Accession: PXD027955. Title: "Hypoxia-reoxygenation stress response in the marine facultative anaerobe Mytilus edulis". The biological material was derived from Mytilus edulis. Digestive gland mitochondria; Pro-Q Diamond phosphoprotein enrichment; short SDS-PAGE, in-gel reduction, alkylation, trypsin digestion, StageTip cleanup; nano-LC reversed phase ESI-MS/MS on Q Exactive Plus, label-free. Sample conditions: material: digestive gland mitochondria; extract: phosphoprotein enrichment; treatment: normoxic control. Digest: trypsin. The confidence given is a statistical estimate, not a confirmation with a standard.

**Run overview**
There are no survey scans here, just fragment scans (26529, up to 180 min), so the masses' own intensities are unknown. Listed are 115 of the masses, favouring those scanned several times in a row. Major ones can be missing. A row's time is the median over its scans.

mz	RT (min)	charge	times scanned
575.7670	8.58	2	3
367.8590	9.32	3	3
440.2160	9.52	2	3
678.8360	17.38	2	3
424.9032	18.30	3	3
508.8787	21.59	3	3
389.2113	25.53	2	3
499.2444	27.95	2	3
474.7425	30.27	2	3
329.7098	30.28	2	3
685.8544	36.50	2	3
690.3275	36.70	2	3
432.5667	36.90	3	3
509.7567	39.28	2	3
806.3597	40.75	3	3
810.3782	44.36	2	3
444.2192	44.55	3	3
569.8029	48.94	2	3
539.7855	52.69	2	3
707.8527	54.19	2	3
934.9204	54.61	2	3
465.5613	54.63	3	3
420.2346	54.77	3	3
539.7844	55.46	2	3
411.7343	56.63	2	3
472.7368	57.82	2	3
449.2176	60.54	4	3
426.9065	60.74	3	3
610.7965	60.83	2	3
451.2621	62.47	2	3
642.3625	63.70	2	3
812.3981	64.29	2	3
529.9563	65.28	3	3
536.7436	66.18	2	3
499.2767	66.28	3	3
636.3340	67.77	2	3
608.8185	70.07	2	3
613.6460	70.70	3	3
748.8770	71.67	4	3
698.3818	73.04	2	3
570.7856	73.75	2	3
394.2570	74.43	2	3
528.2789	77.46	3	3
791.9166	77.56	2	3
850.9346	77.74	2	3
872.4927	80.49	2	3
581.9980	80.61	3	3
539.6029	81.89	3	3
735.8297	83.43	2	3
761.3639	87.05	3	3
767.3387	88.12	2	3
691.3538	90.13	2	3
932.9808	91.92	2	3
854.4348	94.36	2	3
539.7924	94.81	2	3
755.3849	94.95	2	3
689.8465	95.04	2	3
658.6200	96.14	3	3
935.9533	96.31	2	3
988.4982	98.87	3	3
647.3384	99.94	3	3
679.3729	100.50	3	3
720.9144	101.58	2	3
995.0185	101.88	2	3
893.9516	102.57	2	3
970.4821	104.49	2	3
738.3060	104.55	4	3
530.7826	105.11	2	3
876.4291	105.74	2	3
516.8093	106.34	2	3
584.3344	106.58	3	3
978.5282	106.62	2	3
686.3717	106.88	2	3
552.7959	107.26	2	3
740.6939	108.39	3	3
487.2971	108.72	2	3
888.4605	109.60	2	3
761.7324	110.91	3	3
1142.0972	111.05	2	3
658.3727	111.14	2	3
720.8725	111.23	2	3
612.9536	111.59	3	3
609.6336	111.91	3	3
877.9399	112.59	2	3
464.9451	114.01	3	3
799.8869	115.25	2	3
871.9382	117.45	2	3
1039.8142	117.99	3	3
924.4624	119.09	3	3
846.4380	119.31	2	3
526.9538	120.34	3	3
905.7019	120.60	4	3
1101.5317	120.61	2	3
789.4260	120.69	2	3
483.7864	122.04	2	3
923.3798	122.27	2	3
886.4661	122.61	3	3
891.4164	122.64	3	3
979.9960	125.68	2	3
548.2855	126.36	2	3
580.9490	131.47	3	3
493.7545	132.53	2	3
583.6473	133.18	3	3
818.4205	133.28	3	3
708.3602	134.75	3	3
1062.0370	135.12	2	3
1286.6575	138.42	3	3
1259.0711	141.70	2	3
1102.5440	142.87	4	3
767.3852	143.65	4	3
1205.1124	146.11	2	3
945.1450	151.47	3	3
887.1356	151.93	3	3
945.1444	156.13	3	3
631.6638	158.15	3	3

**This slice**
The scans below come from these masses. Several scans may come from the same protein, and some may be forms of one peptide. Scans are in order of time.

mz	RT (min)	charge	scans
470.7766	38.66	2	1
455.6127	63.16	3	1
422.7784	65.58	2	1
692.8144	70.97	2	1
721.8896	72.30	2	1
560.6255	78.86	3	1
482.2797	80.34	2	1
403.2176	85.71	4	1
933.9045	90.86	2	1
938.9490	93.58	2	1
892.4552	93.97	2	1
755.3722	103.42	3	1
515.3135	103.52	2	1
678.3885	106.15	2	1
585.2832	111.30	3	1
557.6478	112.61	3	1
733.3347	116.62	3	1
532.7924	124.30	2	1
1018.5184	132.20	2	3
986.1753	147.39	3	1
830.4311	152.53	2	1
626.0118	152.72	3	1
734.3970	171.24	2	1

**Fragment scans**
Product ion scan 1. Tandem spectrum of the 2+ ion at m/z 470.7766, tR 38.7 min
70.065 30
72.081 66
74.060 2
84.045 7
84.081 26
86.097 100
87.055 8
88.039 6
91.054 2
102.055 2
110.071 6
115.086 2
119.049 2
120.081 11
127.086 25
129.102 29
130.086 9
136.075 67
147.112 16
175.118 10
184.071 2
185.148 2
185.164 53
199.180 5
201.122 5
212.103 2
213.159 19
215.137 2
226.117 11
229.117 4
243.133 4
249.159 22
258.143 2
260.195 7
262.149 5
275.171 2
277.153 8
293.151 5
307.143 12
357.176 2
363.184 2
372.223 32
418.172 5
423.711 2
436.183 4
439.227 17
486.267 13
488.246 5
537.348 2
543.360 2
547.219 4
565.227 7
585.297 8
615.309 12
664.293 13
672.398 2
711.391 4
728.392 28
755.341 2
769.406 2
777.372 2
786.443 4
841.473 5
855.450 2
Proposed peptide: VLLENPQK
Confidence: 0.99
Source protein: peptidyl-tRNA hydrolase (MEDL_49357, A0A8S3U458)
Marked peaks: imm P = 70.065, imm V = 72.081, imm E-H2O = 84.045, imm K-NH3 = 84.081, imm L/I = 86.097, imm N = 87.055, imm E = 102.055, y1-H2O = 129.102, y1-NH3 = 130.086, y1 = 147.112, a2 = 185.164, NP internal = 212.103, b2 = 213.159, LE-CO internal = 215.137, PQ internal = 226.117, LE internal = 243.133, y2-NH3 = 258.143, y2 = 275.171, LEN internal = 357.176, y3 = 372.223, y4 = 486.267, y5 = 615.309, y6 = 728.392, y7 = 841.473

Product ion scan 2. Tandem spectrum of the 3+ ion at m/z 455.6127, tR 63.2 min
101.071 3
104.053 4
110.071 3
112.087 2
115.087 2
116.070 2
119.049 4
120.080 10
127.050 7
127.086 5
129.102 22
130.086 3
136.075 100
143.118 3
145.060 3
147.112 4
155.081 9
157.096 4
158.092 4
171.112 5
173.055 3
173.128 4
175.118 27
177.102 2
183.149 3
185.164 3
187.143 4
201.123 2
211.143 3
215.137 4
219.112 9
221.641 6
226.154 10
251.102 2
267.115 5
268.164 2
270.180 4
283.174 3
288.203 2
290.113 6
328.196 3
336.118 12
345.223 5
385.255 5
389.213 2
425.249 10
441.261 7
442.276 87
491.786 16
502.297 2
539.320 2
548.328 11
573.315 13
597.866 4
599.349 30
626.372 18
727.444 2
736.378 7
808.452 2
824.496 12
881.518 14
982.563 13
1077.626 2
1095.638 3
Proposed peptide: IGVLTGPKPIVDR
Confidence: 0.99
Source protein: Kynurenine/alpha-aminoadipate aminotransferase, mitochondrial (MEDL_25957, A0A8S3RZ12)
Marked peaks: imm R-NH3 = 112.087, a2 = 143.118, y1-NH3 = 158.092, b2 = 171.112, y1 = 175.118, b3 = 270.180, GPK internal = 283.174, y3 = 389.213, y8^2+ = 441.261, y9^2+ = 491.786, y4 = 502.297, y10-H2O^2+ = 539.320, y10^2+ = 548.328, y11^2+ = 597.866, y5 = 599.349, y12^2+ = 626.372, y6 = 727.444, y7 = 824.496, y8 = 881.518, y9 = 982.563
Likely also present: GDYMPGLR, charge 2, m/z 454.72; its peaks: b2 = 173.055, y2 = 288.203, b3 = 336.118, y3 = 345.223, y4 = 442.276, y5 = 573.315, y6 = 736.378

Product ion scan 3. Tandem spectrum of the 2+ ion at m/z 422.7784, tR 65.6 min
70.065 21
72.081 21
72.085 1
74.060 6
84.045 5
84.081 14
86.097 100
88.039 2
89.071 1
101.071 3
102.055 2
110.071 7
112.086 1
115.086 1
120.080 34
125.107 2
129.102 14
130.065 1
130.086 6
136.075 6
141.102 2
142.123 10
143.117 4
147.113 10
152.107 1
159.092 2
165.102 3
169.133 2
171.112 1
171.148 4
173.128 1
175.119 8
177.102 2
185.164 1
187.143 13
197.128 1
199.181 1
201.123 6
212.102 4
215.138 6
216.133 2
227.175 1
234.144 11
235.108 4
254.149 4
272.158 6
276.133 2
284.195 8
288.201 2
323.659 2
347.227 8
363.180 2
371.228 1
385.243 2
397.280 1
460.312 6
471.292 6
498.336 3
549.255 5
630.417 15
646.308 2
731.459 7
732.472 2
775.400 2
Proposed peptide: LTGILLSK
Confidence: 0.99
Source protein: Uncharacterized protein (MEDL_8298, A0A8S3QB74)
Marked peaks: imm T = 74.060, imm K-NH3 = 84.081, imm L/I = 86.097, y1-H2O = 129.102, y1-NH3 = 130.086, GI-CO internal = 143.117, y1 = 147.113, GI internal = 171.112, LS-CO internal = 173.128, a2 = 187.143, b2-H2O = 197.128, IL-CO internal = 199.181, LS internal = 201.123, b2 = 215.138, y2-H2O = 216.133, IL internal = 227.175, y2 = 234.144, b3-H2O = 254.149, b3 = 272.158, GIL internal = 284.195, y3 = 347.227, b4 = 385.243, GILL internal = 397.280, y4 = 460.312, y6 = 630.417, y7 = 731.459

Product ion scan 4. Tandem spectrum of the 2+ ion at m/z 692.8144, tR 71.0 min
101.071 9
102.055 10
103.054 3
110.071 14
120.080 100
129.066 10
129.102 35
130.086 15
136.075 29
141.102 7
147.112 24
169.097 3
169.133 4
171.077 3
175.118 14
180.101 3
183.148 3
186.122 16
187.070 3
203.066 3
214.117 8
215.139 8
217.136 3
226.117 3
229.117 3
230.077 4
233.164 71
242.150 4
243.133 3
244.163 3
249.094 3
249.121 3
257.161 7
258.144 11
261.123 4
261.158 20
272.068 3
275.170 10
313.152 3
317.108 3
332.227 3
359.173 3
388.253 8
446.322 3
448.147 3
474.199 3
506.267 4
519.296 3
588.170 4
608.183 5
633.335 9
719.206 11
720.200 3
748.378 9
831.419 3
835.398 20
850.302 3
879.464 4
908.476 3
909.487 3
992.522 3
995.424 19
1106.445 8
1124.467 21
Proposed peptide: FLEC[+57.0215]SDNMIQK
Confidence: 0.99
Source protein: Uncharacterized protein (MEDL_32230, A0A8S3SCU9)
Marked peaks: imm Q = 101.071, imm E = 102.055, imm F = 120.080, y1-H2O = 129.102, y1-NH3 = 130.086, y1 = 147.112, SD internal = 203.066, LE-CO internal = 215.139, DN internal = 230.077, a2 = 233.164, IQ internal = 242.150, LE internal = 243.133, y2-H2O = 257.161, y2-NH3 = 258.144, b2 = 261.158, y2 = 275.170, SDN internal = 317.108, NMI internal = 359.173, y3 = 388.253, SDNM internal = 448.147, DNMI internal = 474.199, y4 = 519.296, y5 = 633.335, y7 = 835.398, y8 = 995.424, y9-H2O = 1106.445, y9 = 1124.467

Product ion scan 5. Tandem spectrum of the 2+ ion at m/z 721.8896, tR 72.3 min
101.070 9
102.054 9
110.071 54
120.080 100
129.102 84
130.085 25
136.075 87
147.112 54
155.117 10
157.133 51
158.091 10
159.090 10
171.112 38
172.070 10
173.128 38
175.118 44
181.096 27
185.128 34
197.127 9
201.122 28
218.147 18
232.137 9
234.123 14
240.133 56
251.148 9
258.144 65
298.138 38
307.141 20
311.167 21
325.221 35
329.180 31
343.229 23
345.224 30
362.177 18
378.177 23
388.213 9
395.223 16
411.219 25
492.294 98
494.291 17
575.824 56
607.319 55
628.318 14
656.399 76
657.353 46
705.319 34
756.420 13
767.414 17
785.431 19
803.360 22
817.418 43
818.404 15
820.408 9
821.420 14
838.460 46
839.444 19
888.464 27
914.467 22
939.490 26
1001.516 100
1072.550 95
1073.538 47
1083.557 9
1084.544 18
Proposed peptide: LGSIASEEPAEIVK
Confidence: 0.99
Source protein: Cytochrome P450 (MEDL_55376, A0A8S3ULQ4)
Marked peaks: imm E = 102.054, y1-H2O = 129.102, y1-NH3 = 130.085, y1 = 147.112, b2 = 171.112, b3-H2O = 240.133, b3 = 258.144, EPA internal = 298.138, GSIA internal = 329.180, y12-NH3^2+ = 628.318, y6 = 656.399, y7 = 785.431, y8 = 914.467, y9 = 1001.516, y10 = 1072.550

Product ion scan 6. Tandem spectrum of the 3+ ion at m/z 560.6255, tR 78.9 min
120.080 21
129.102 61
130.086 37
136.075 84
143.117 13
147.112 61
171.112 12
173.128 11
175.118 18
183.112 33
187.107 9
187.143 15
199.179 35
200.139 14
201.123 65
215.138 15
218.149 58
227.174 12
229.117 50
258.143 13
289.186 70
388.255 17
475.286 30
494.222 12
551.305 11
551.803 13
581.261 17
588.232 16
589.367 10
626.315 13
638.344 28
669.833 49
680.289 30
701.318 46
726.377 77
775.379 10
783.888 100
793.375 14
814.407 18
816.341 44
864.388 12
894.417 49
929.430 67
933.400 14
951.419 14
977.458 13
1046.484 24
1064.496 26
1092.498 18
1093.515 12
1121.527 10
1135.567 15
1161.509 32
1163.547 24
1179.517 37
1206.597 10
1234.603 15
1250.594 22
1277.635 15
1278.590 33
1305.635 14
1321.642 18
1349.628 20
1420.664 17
Proposed peptide: IDLSNRDDIYSVAAK
Confidence: 0.99
Source protein: Uncharacterized protein (MEDL_32230, A0A8S3SCU9)
Marked peaks: y1-H2O = 129.102, y1-NH3 = 130.086, imm Y = 136.075, VA-CO internal = 143.117, y1 = 147.112, VA internal = 171.112, SV internal = 187.107, y2-H2O = 200.139, a2 = 201.123, y2 = 218.149, b2 = 229.117, SVA internal = 258.143, y3 = 289.186, y4 = 388.255, y5 = 475.286, y11^2+ = 626.315, y6 = 638.344, y12^2+ = 669.833, y13^2+ = 726.377, y14-NH3^2+ = 775.379, y14^2+ = 783.888, b7 = 814.407, b8 = 929.430, y11-NH3 = 1234.603, y12-NH3 = 1321.642

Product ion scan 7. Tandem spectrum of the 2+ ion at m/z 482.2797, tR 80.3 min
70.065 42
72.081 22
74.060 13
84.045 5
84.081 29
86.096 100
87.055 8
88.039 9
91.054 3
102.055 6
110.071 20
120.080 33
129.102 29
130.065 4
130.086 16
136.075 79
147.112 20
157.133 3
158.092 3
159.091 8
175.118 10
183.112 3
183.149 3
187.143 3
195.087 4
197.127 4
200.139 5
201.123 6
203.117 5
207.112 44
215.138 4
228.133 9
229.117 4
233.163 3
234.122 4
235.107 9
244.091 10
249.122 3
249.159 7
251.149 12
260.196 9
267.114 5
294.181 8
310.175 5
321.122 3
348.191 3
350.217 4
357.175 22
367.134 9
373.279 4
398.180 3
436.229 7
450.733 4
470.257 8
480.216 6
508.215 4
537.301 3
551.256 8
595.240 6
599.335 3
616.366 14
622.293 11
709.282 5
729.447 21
Proposed peptide: AYINELLK
Confidence: 0.98
Source protein: beta-glucosidase (MEDL_24488, A0A8S3RP85)
Marked peaks: imm E-H2O = 84.045, imm K-NH3 = 84.081, imm L/I = 86.096, imm N = 87.055, imm E = 102.055, y1-H2O = 129.102, y1-NH3 = 130.086, imm Y = 136.075, y1 = 147.112, IN-CO internal = 200.139, a2 = 207.112, IN internal = 228.133, b2 = 235.107, NE internal = 244.091, y2 = 260.196, b3 = 348.191, INE internal = 357.175, y3 = 373.279, INEL internal = 470.257, y5-NH3 = 599.335, y5 = 616.366, y6 = 729.447

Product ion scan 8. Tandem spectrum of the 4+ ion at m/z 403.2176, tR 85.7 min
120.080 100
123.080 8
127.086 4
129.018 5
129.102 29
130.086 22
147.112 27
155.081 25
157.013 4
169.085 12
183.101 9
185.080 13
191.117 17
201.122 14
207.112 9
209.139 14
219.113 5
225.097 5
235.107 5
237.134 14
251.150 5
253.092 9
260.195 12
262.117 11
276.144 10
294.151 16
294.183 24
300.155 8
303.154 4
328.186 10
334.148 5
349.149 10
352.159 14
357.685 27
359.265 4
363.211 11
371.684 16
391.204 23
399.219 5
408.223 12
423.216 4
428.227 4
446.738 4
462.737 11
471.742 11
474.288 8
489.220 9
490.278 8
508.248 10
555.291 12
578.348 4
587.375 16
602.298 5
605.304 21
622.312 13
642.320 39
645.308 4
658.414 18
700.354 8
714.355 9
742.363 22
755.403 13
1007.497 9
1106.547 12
Proposed peptide: IPGVHVDHLSFNFK
Confidence: 0.99
Source protein: Peroxisomal carnitine O-octanoyltransferase (MEDL_62705, A0A8S3V3E1)
Marked peaks: imm F = 120.080, y1-H2O = 129.102, y1-NH3 = 130.086, y1 = 147.112, y2 = 294.183, SFN internal = 349.149, HVD internal = 352.159, y3-NH3 = 391.204, y3 = 408.223, b8^2+ = 428.227, y7^2+ = 446.738, HVDH internal = 489.220, PGVHV internal = 490.278, y4 = 555.291, PGVHVD internal = 605.304, y10^2+ = 622.312, y5 = 642.320, y12^2+ = 700.354, y6 = 755.403, y8 = 1007.497, y9 = 1106.547

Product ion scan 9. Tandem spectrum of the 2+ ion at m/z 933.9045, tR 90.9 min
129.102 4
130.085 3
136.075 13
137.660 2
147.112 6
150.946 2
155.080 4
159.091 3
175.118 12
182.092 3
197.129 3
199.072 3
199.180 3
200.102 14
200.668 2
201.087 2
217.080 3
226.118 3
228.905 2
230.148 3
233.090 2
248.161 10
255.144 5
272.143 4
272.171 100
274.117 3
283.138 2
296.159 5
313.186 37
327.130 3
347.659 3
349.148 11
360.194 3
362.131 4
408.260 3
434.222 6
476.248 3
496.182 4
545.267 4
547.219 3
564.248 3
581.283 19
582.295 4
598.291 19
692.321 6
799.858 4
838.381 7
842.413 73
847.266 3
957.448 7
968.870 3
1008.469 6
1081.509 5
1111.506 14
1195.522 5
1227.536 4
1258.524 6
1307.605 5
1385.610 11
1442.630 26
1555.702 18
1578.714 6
Proposed peptide: YGQM[+15.9949]LM[+15.9949]SWEQFGETK
Confidence: 0.99
Source protein: peptidyl-tRNA hydrolase (MEDL_49357, A0A8S3U458)
Marked peaks: y1-H2O = 129.102, y1-NH3 = 130.085, imm Y = 136.075, y1 = 147.112, imm W = 159.091, y2-H2O = 230.148, y2 = 248.161, b3 = 349.148, y4 = 434.222, b4 = 496.182, b5-CH4SO = 545.267, y5 = 581.283, y6-NH3 = 692.321, y7 = 838.381, y9 = 1111.506, y10 = 1258.524
Likely also present: QALLGGGDAQDPFPNDPR, charge 2, m/z 934.45; its peaks: y1 = 175.118, b2 = 200.102, y2 = 272.171, b3 = 313.186, y5 = 598.291, y7 = 842.413, y15 = 1555.702

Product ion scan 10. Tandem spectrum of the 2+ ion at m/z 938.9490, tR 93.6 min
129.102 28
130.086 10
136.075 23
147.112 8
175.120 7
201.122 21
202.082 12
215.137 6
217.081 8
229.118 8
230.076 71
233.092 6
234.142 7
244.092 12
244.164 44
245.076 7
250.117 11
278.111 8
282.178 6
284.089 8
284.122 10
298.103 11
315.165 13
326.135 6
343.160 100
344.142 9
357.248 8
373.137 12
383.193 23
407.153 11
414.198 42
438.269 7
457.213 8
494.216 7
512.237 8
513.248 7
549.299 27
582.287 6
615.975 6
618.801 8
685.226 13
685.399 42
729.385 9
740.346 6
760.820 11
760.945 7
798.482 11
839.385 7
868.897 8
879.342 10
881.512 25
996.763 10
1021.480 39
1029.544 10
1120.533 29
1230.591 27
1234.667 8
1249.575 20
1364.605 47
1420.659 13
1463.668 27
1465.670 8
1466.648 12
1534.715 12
Proposed peptide: NDLAVDEVYENEEIPK
Confidence: 0.90
Source protein: Uncharacterized protein (MEDL_58366, A0A8S3URN6)
Marked peaks: y1-H2O = 129.102, y1-NH3 = 130.086, imm Y = 136.075, y1 = 147.112, DL-CO internal = 201.122, a2 = 202.082, DE-CO internal = 217.081, DL internal = 229.118, b2 = 230.076, EN internal = 244.092, y2 = 244.164, DE internal = 245.076, a3 = 315.165, b3-NH3 = 326.135, b3 = 343.160, VDE internal = 344.142, y3 = 357.248, ENE internal = 373.137, YEN internal = 407.153, b4 = 414.198, y6 = 729.385, b8-NH3 = 839.385, y8 = 1021.480, y9 = 1120.533, y10 = 1249.575, y11 = 1364.605, y12 = 1463.668, y13 = 1534.715

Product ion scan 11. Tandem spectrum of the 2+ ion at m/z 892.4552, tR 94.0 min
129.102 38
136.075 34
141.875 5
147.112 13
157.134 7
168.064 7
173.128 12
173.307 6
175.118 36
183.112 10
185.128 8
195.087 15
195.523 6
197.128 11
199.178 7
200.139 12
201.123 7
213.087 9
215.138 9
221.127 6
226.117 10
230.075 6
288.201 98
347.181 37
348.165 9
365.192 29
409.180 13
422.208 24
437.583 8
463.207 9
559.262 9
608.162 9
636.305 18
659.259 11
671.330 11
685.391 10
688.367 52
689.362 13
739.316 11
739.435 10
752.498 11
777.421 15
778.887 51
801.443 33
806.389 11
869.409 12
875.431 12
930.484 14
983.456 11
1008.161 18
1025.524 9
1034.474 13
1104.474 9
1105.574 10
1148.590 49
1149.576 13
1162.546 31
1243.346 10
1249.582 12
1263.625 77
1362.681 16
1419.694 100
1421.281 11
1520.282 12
Proposed peptide: NLHGVDAFEIPTSDLR
Confidence: 0.99
Source protein: ATAD1 (MEDL_15732, A0A8S3QWH9)
Marked peaks: y1 = 175.118, HG internal = 195.087, a2 = 200.139, y2 = 288.201, b3-H2O = 347.181, b3-NH3 = 348.165, b3 = 365.192, HGVD internal = 409.180, b4 = 422.208, b6 = 636.305, y6-NH3 = 671.330, y6 = 688.367, y14^2+ = 778.887, y7 = 801.443, y8 = 930.484, b9 = 983.456, y10 = 1148.590, y11 = 1263.625, y12 = 1362.681, y13 = 1419.694

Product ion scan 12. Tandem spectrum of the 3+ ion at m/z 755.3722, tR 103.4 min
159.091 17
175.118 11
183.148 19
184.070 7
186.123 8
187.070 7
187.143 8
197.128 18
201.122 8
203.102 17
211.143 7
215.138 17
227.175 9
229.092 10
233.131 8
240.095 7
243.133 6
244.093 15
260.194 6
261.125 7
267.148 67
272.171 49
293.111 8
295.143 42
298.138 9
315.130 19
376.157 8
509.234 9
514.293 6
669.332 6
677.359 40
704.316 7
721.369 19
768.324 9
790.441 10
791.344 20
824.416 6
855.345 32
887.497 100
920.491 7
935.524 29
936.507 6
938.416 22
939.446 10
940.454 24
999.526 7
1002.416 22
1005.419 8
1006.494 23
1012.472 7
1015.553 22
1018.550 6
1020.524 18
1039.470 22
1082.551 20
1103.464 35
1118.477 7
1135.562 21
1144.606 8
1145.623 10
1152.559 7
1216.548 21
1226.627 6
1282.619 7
Proposed peptide: YENVDSPAEIEQPIYLEPR selected as M+2
Confidence: 0.99
Source protein: Uncharacterized protein (MEDL_58366, A0A8S3URN6)
Marked peaks: y1 = 175.118, y2 = 272.171, b2 = 293.111, PAE internal = 298.138, y4 = 514.293, y5 = 677.359, y6 = 790.441, y7 = 887.497, b9 = 1005.419, y8 = 1015.553, y9 = 1144.606

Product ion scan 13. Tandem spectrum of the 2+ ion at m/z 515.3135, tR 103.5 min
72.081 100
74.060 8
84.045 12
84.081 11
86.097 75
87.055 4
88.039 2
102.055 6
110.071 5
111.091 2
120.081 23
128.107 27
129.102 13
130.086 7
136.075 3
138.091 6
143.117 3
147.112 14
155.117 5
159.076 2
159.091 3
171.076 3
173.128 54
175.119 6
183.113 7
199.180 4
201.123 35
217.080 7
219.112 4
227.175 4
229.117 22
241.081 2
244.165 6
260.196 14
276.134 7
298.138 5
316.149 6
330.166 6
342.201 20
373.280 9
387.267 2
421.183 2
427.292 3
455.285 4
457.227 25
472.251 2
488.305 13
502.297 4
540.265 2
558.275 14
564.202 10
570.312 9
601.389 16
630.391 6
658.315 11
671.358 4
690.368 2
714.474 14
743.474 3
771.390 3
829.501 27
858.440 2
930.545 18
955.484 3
Proposed peptide: VTDIIDIIK
Confidence: 0.99
Source protein: FusA (MEDL_41049, A0A8S3T2H5)
Marked peaks: imm V = 72.081, imm T = 74.060, imm K-NH3 = 84.081, imm L/I = 86.097, imm D = 88.039, y1-H2O = 129.102, y1-NH3 = 130.086, y1 = 147.112, a2 = 173.128, b2-H2O = 183.113, II-CO internal = 199.180, b2 = 201.123, TD internal = 217.080, II internal = 227.175, DI internal = 229.117, y2 = 260.196, b3-H2O = 298.138, b3 = 316.149, TDI internal = 330.166, DII internal = 342.201, y3 = 373.280, IIDI internal = 455.285, DIID internal = 457.227, y4 = 488.305, y5 = 601.389, y6 = 714.474, y7 = 829.501, y8 = 930.545

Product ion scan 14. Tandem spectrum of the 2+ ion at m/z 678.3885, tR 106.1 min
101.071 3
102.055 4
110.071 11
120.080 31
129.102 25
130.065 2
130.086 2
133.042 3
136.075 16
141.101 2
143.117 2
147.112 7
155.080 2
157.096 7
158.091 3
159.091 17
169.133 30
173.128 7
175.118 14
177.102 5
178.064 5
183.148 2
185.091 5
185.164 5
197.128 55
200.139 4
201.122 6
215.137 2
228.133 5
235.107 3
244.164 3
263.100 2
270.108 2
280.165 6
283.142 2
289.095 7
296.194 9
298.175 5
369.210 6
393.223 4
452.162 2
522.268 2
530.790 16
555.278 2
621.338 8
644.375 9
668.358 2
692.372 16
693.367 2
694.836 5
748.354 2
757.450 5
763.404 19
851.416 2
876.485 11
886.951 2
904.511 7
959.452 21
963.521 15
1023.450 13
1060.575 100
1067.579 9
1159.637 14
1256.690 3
Proposed peptide: VPVPSLAAVEAFR
Confidence: 0.99
Source protein: Uncharacterized protein (MEDL_8298, A0A8S3QB74)
Marked peaks: imm E = 102.055, imm F = 120.080, PS-CO internal = 157.096, y1-NH3 = 158.091, a2 = 169.133, SL-CO internal = 173.128, y1 = 175.118, PS internal = 185.091, b2 = 197.128, SL internal = 201.122, PSL-H2O internal = 280.165, b3 = 296.194, PSL internal = 298.175, PSLA internal = 369.210, y3 = 393.223, y4 = 522.268, y10^2+ = 530.790, y5 = 621.338, y6 = 692.372, y7 = 763.404, y8 = 876.485, y9 = 963.521, y10 = 1060.575, y11 = 1159.637, y12 = 1256.690

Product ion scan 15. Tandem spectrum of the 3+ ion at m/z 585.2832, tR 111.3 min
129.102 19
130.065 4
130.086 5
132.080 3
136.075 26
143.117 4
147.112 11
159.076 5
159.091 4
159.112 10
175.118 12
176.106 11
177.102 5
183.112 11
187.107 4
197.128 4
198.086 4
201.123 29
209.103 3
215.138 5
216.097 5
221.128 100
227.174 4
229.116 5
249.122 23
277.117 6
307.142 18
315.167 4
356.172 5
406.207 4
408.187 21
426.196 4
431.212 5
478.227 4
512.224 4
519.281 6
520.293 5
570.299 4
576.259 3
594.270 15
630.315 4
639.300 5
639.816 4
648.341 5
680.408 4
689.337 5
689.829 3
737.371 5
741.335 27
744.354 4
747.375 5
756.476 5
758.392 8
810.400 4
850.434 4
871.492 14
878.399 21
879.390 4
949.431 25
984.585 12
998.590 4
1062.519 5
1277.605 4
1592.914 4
Proposed peptide: TFEVNTLAHFWTC[+57.0215]K
Confidence: 0.99
Source protein: Uncharacterized protein (MEDL_32230, A0A8S3SCU9)
Marked peaks: y1-H2O = 129.102, y1-NH3 = 130.086, y1 = 147.112, imm W = 159.091, TL-H2O internal = 197.128, NT-H2O internal = 198.086, EV-CO internal = 201.123, AH internal = 209.103, TL internal = 215.138, NT internal = 216.097, a2 = 221.128, EV internal = 229.116, b2 = 249.122, FE internal = 277.117, y2 = 307.142, VNT internal = 315.167, AHF internal = 356.172, y3 = 408.187, y4-H2O = 576.259, y4 = 594.270, y10^2+ = 639.300, y5 = 741.335, y12-H2O^2+ = 744.354, y6 = 878.399, y7 = 949.431, y8 = 1062.519, y10 = 1277.605

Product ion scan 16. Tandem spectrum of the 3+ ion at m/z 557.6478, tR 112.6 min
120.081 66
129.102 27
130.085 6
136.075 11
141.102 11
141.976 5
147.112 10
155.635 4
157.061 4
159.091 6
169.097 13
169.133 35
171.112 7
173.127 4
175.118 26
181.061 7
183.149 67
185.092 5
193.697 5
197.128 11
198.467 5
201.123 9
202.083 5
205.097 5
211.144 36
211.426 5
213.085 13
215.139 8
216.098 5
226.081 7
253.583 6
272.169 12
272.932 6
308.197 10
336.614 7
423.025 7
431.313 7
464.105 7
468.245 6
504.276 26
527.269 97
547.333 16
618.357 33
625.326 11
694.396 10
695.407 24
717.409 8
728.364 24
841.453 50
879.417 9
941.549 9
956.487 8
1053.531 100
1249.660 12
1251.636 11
Proposed peptide: LPPLPVPDLSHTLDR selected as M+1
Confidence: 0.99
Source protein: Peroxisomal carnitine O-octanoyltransferase (MEDL_62705, A0A8S3V3E1)
Marked peaks: PV-CO internal = 169.133, LS-CO internal = 173.127, y1 = 175.118, a2 = 183.149, PD-CO internal = 185.092, PV internal = 197.128, LS internal = 201.123, b2 = 211.144, PD internal = 213.085, TL internal = 215.139, b3 = 308.197, y4 = 504.276, y9^2+ = 527.269, y11^2+ = 625.326, y6 = 728.364, y7 = 841.453, y8 = 956.487, y9 = 1053.531, y11 = 1249.660

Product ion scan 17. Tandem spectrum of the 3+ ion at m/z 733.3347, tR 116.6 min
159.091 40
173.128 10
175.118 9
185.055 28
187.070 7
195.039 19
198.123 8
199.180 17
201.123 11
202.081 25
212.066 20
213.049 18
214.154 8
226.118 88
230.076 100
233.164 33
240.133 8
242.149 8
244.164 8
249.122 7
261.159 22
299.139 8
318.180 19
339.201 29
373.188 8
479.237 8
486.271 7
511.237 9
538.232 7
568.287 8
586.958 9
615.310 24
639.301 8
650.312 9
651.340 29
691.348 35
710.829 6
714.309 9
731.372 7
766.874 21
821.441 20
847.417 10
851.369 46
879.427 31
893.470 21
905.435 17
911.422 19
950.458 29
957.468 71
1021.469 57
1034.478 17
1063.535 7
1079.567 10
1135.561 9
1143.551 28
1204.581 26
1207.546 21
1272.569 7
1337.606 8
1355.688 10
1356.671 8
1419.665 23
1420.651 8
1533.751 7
Proposed peptide: DNFPQIFEWPEKEM[+15.9949]M[+15.9949]PK
Confidence: 0.90
Source protein: Large ribosomal subunit protein uL13m (MEDL_4776, A0A8S3PYX7)
Marked peaks: imm W = 159.091, a2 = 202.081, b2-H2O = 212.066, b2-NH3 = 213.049, b2 = 230.076, y2 = 244.164, PQI internal = 339.201, y3-H2O = 373.188, y8-CH4SO^2+ = 479.237, FPQI internal = 486.271, y8^2+ = 511.237, y4 = 538.232, PQIFE internal = 615.310, y6-CH4SO = 731.372, y14-CH4SO^2+ = 879.427, y14^2+ = 911.422, y8-CH4SO = 957.468, y8 = 1021.469, y9-CH4SO = 1143.551, y9 = 1207.546, y11-CH4SO = 1419.665

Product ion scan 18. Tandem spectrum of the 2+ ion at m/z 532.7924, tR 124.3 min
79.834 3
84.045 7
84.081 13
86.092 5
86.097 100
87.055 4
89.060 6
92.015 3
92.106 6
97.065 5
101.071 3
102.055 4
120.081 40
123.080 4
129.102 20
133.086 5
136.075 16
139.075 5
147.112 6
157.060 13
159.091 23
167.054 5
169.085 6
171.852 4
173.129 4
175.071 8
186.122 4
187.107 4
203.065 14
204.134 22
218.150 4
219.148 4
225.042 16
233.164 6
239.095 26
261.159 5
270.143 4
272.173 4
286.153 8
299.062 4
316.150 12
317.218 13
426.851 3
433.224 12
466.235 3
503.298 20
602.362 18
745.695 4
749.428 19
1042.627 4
Proposed peptide: SDLFVWIGK
Confidence: 0.99
Source protein: Protein flightless-1 homolog,Protein flightless-1 (MEDL_56595, A0A8S3ULR6)
Marked peaks: imm K-NH3 = 84.081, imm L/I = 86.097, imm F = 120.081, y1-H2O = 129.102, y1 = 147.112, imm W = 159.091, a2 = 175.071, y2-H2O = 186.122, y2-NH3 = 187.107, b2 = 203.065, y2 = 204.134, LF-CO internal = 233.164, LF internal = 261.159, VW internal = 286.153, b3 = 316.150, y3 = 317.218, FVW internal = 433.224, y4 = 503.298, y5 = 602.362, y6 = 749.428

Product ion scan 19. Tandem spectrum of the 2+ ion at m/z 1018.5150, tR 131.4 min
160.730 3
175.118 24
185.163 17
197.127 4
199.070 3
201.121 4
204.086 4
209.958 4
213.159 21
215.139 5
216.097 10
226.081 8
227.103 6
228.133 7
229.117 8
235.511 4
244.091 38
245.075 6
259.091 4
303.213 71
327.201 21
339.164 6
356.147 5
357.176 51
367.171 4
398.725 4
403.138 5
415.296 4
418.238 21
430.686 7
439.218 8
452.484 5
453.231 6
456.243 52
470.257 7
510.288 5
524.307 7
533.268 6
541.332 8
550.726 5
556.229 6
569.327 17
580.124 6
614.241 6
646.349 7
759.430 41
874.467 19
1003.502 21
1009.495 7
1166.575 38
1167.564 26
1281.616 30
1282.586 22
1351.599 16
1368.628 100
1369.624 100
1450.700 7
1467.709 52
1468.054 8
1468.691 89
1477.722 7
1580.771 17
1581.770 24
Proposed peptide: no reliable match

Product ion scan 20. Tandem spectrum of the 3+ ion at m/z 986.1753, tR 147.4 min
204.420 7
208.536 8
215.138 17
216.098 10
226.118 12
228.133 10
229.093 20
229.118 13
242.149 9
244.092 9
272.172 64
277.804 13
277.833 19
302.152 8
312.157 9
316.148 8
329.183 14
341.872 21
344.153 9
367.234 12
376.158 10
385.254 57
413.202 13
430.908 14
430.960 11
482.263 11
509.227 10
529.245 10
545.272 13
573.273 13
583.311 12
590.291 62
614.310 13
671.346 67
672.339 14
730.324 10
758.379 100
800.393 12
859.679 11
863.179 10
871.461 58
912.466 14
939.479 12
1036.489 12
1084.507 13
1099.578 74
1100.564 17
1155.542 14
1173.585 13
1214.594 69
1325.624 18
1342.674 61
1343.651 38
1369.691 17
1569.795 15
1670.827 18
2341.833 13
Proposed peptide: TLNNFPLGVDTLTNLQDIDLSGNDLPR selected as M+1
Confidence: 0.98
Source protein: Protein flightless-1 homolog,Protein flightless-1 (MEDL_56595, A0A8S3ULR6)
Marked peaks: b2 = 215.138, TN internal = 216.098, LN internal = 228.133, NN internal = 229.093, DI internal = 229.118, LQ internal = 242.149, QD internal = 244.092, y2 = 272.172, b3-NH3 = 312.157, VDT internal = 316.148, b3 = 329.183, PLGV internal = 367.234, NNF internal = 376.158, y3 = 385.254, y4-H2O = 482.263, b5-NH3 = 573.273, PLGVDT internal = 583.311, b5 = 590.291, y6 = 671.346, y7 = 758.379, y8 = 871.461, b9-NH3 = 939.479, y10 = 1099.578, y11 = 1214.594, y12-NH3 = 1325.624, y12 = 1342.674, b13-NH3 = 1369.691, y14 = 1569.795, y15 = 1670.827

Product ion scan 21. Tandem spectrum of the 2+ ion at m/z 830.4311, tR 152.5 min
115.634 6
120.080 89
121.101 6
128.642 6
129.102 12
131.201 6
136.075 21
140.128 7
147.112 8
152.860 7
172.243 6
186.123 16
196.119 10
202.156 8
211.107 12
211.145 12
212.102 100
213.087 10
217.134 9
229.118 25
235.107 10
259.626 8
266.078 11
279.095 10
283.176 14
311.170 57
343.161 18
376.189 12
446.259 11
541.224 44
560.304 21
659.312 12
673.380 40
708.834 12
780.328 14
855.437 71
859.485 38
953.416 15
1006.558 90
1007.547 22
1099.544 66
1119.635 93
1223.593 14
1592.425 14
Proposed peptide: DDPNVLFSVINDLAK
Confidence: 0.99
Source protein: Uncharacterized protein (MEDL_8298, A0A8S3QB74)
Marked peaks: imm F = 120.080, y1-H2O = 129.102, y1 = 147.112, PNV internal = 311.170, IND internal = 343.161, y4 = 446.259, b5 = 541.224, y5 = 560.304, y6 = 673.380, y8 = 859.485, y9 = 1006.558, y10 = 1119.635

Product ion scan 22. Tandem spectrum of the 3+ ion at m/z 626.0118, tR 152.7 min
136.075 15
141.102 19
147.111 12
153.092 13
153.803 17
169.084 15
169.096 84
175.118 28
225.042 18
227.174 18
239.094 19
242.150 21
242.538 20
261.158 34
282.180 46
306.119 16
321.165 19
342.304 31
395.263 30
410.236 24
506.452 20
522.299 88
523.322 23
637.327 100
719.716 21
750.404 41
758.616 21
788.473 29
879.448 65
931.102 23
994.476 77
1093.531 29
Proposed peptide: LQPAIIFVDEIDSFLR
Confidence: 0.99
Source protein: ATAD1 (MEDL_15732, A0A8S3QWH9)
Marked peaks: PA-CO internal = 141.102, PA internal = 169.096, y1 = 175.118, II internal = 227.174, b2 = 242.150, IF internal = 261.158, PAI internal = 282.180, PAII internal = 395.263, b4 = 410.236, y4 = 522.299, b5 = 523.322, y5 = 637.327, y6 = 750.404, y7 = 879.448, y8 = 994.476, y9 = 1093.531

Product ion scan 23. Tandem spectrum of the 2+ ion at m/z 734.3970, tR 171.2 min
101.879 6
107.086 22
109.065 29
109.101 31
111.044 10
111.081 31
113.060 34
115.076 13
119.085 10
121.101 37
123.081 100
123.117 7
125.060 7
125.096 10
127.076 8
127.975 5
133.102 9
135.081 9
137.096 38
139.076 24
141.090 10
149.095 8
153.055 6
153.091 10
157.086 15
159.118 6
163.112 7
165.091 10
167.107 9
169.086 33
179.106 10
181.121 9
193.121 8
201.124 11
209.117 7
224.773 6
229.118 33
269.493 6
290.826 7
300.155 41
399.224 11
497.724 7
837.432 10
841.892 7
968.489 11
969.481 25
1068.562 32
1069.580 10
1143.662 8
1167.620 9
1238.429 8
Proposed peptide: unidentified

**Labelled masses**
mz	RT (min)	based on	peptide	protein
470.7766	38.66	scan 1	VLLENPQK	peptidyl-tRNA hydrolase (A0A8S3U458)
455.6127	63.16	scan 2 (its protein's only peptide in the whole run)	IGVLTGPKPIVDR	Kynurenine/alpha-aminoadipate aminotransferase, mitochondrial (A0A8S3RZ12) (rests on one peptide)
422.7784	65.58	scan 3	LTGILLSK	Uncharacterized protein (A0A8S3QB74)
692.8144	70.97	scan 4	FLEC[+57.0215]SDNMIQK	Uncharacterized protein (A0A8S3SCU9)
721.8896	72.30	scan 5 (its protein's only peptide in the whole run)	LGSIASEEPAEIVK	Cytochrome P450 (A0A8S3ULQ4) (rests on one peptide)
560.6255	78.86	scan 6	IDLSNRDDIYSVAAK	Uncharacterized protein (A0A8S3SCU9)
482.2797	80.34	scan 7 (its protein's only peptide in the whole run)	AYINELLK	beta-glucosidase (A0A8S3RP85) (rests on one peptide)
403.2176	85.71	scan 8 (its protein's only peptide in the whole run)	IPGVHVDHLSFNFK	Peroxisomal carnitine O-octanoyltransferase (A0A8S3V3E1) (rests on one peptide)
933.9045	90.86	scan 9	YGQM[+15.9949]LM[+15.9949]SWEQFGETK	peptidyl-tRNA hydrolase (A0A8S3U458)
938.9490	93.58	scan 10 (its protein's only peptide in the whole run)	NDLAVDEVYENEEIPK	Uncharacterized protein (A0A8S3URN6) (rests on one peptide)
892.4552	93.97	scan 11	NLHGVDAFEIPTSDLR	ATAD1 (A0A8S3QWH9)
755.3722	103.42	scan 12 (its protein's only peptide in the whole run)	YENVDSPAEIEQPIYLEPR selected as M+2	Uncharacterized protein (A0A8S3URN6) (rests on one peptide)
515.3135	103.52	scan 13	VTDIIDIIK	FusA (A0A8S3T2H5)
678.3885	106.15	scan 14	VPVPSLAAVEAFR	Uncharacterized protein (A0A8S3QB74)
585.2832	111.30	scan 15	TFEVNTLAHFWTC[+57.0215]K	Uncharacterized protein (A0A8S3SCU9)
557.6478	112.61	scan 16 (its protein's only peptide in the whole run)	LPPLPVPDLSHTLDR selected as M+1	Peroxisomal carnitine O-octanoyltransferase (A0A8S3V3E1) (rests on one peptide)
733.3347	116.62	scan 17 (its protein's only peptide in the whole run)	DNFPQIFEWPEKEM[+15.9949]M[+15.9949]PK	Large ribosomal subunit protein uL13m (A0A8S3PYX7) (rests on one peptide)
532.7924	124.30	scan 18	SDLFVWIGK	Protein flightless-1 homolog,Protein flightless-1 (A0A8S3ULR6)
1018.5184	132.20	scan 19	not assigned	-
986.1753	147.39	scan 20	TLNNFPLGVDTLTNLQDIDLSGNDLPR selected as M+1	Protein flightless-1 homolog,Protein flightless-1 (A0A8S3ULR6)
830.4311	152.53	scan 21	DDPNVLFSVINDLAK	Uncharacterized protein (A0A8S3QB74)
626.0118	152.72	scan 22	LQPAIIFVDEIDSFLR	ATAD1 (A0A8S3QWH9)
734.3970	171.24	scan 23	not assigned	-

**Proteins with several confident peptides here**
- Scans 1 and 9: 2 peptides of peptidyl-tRNA hydrolase (MEDL_49357, A0A8S3U458). These scans cover residues 154-176 of its 239 residues.
- Scans 3, 14 and 21: 3 peptides of Uncharacterized protein (MEDL_8298, A0A8S3QB74). These scans cover residues 22-29, 508-522 and 744-756 of its 1102 residues.
- Scans 4, 6 and 15: 3 peptides of Uncharacterized protein (MEDL_32230, A0A8S3SCU9). These scans cover residues 109-123 and 146-170 of its 321 residues.
- Scans 8 and 16: 2 peptides of Peroxisomal carnitine O-octanoyltransferase (MEDL_62705, A0A8S3V3E1). These scans cover residues 51-65 and 200-213 of its 663 residues.
- Scans 10 and 12: 2 peptides of Uncharacterized protein (MEDL_58366, A0A8S3URN6). These scans cover residues 137-155 and 243-258 of its 267 residues.
- Scans 11 and 22: 2 peptides of ATAD1 (MEDL_15732, A0A8S3QWH9). These scans cover residues 247-262 and 383-398 of its 429 residues.
- Scans 18 and 20: 2 peptides of Protein flightless-1 homolog,Protein flightless-1 (MEDL_56595, A0A8S3ULR6). These scans cover residues 881-907 and 1435-1443 of its 1738 residues.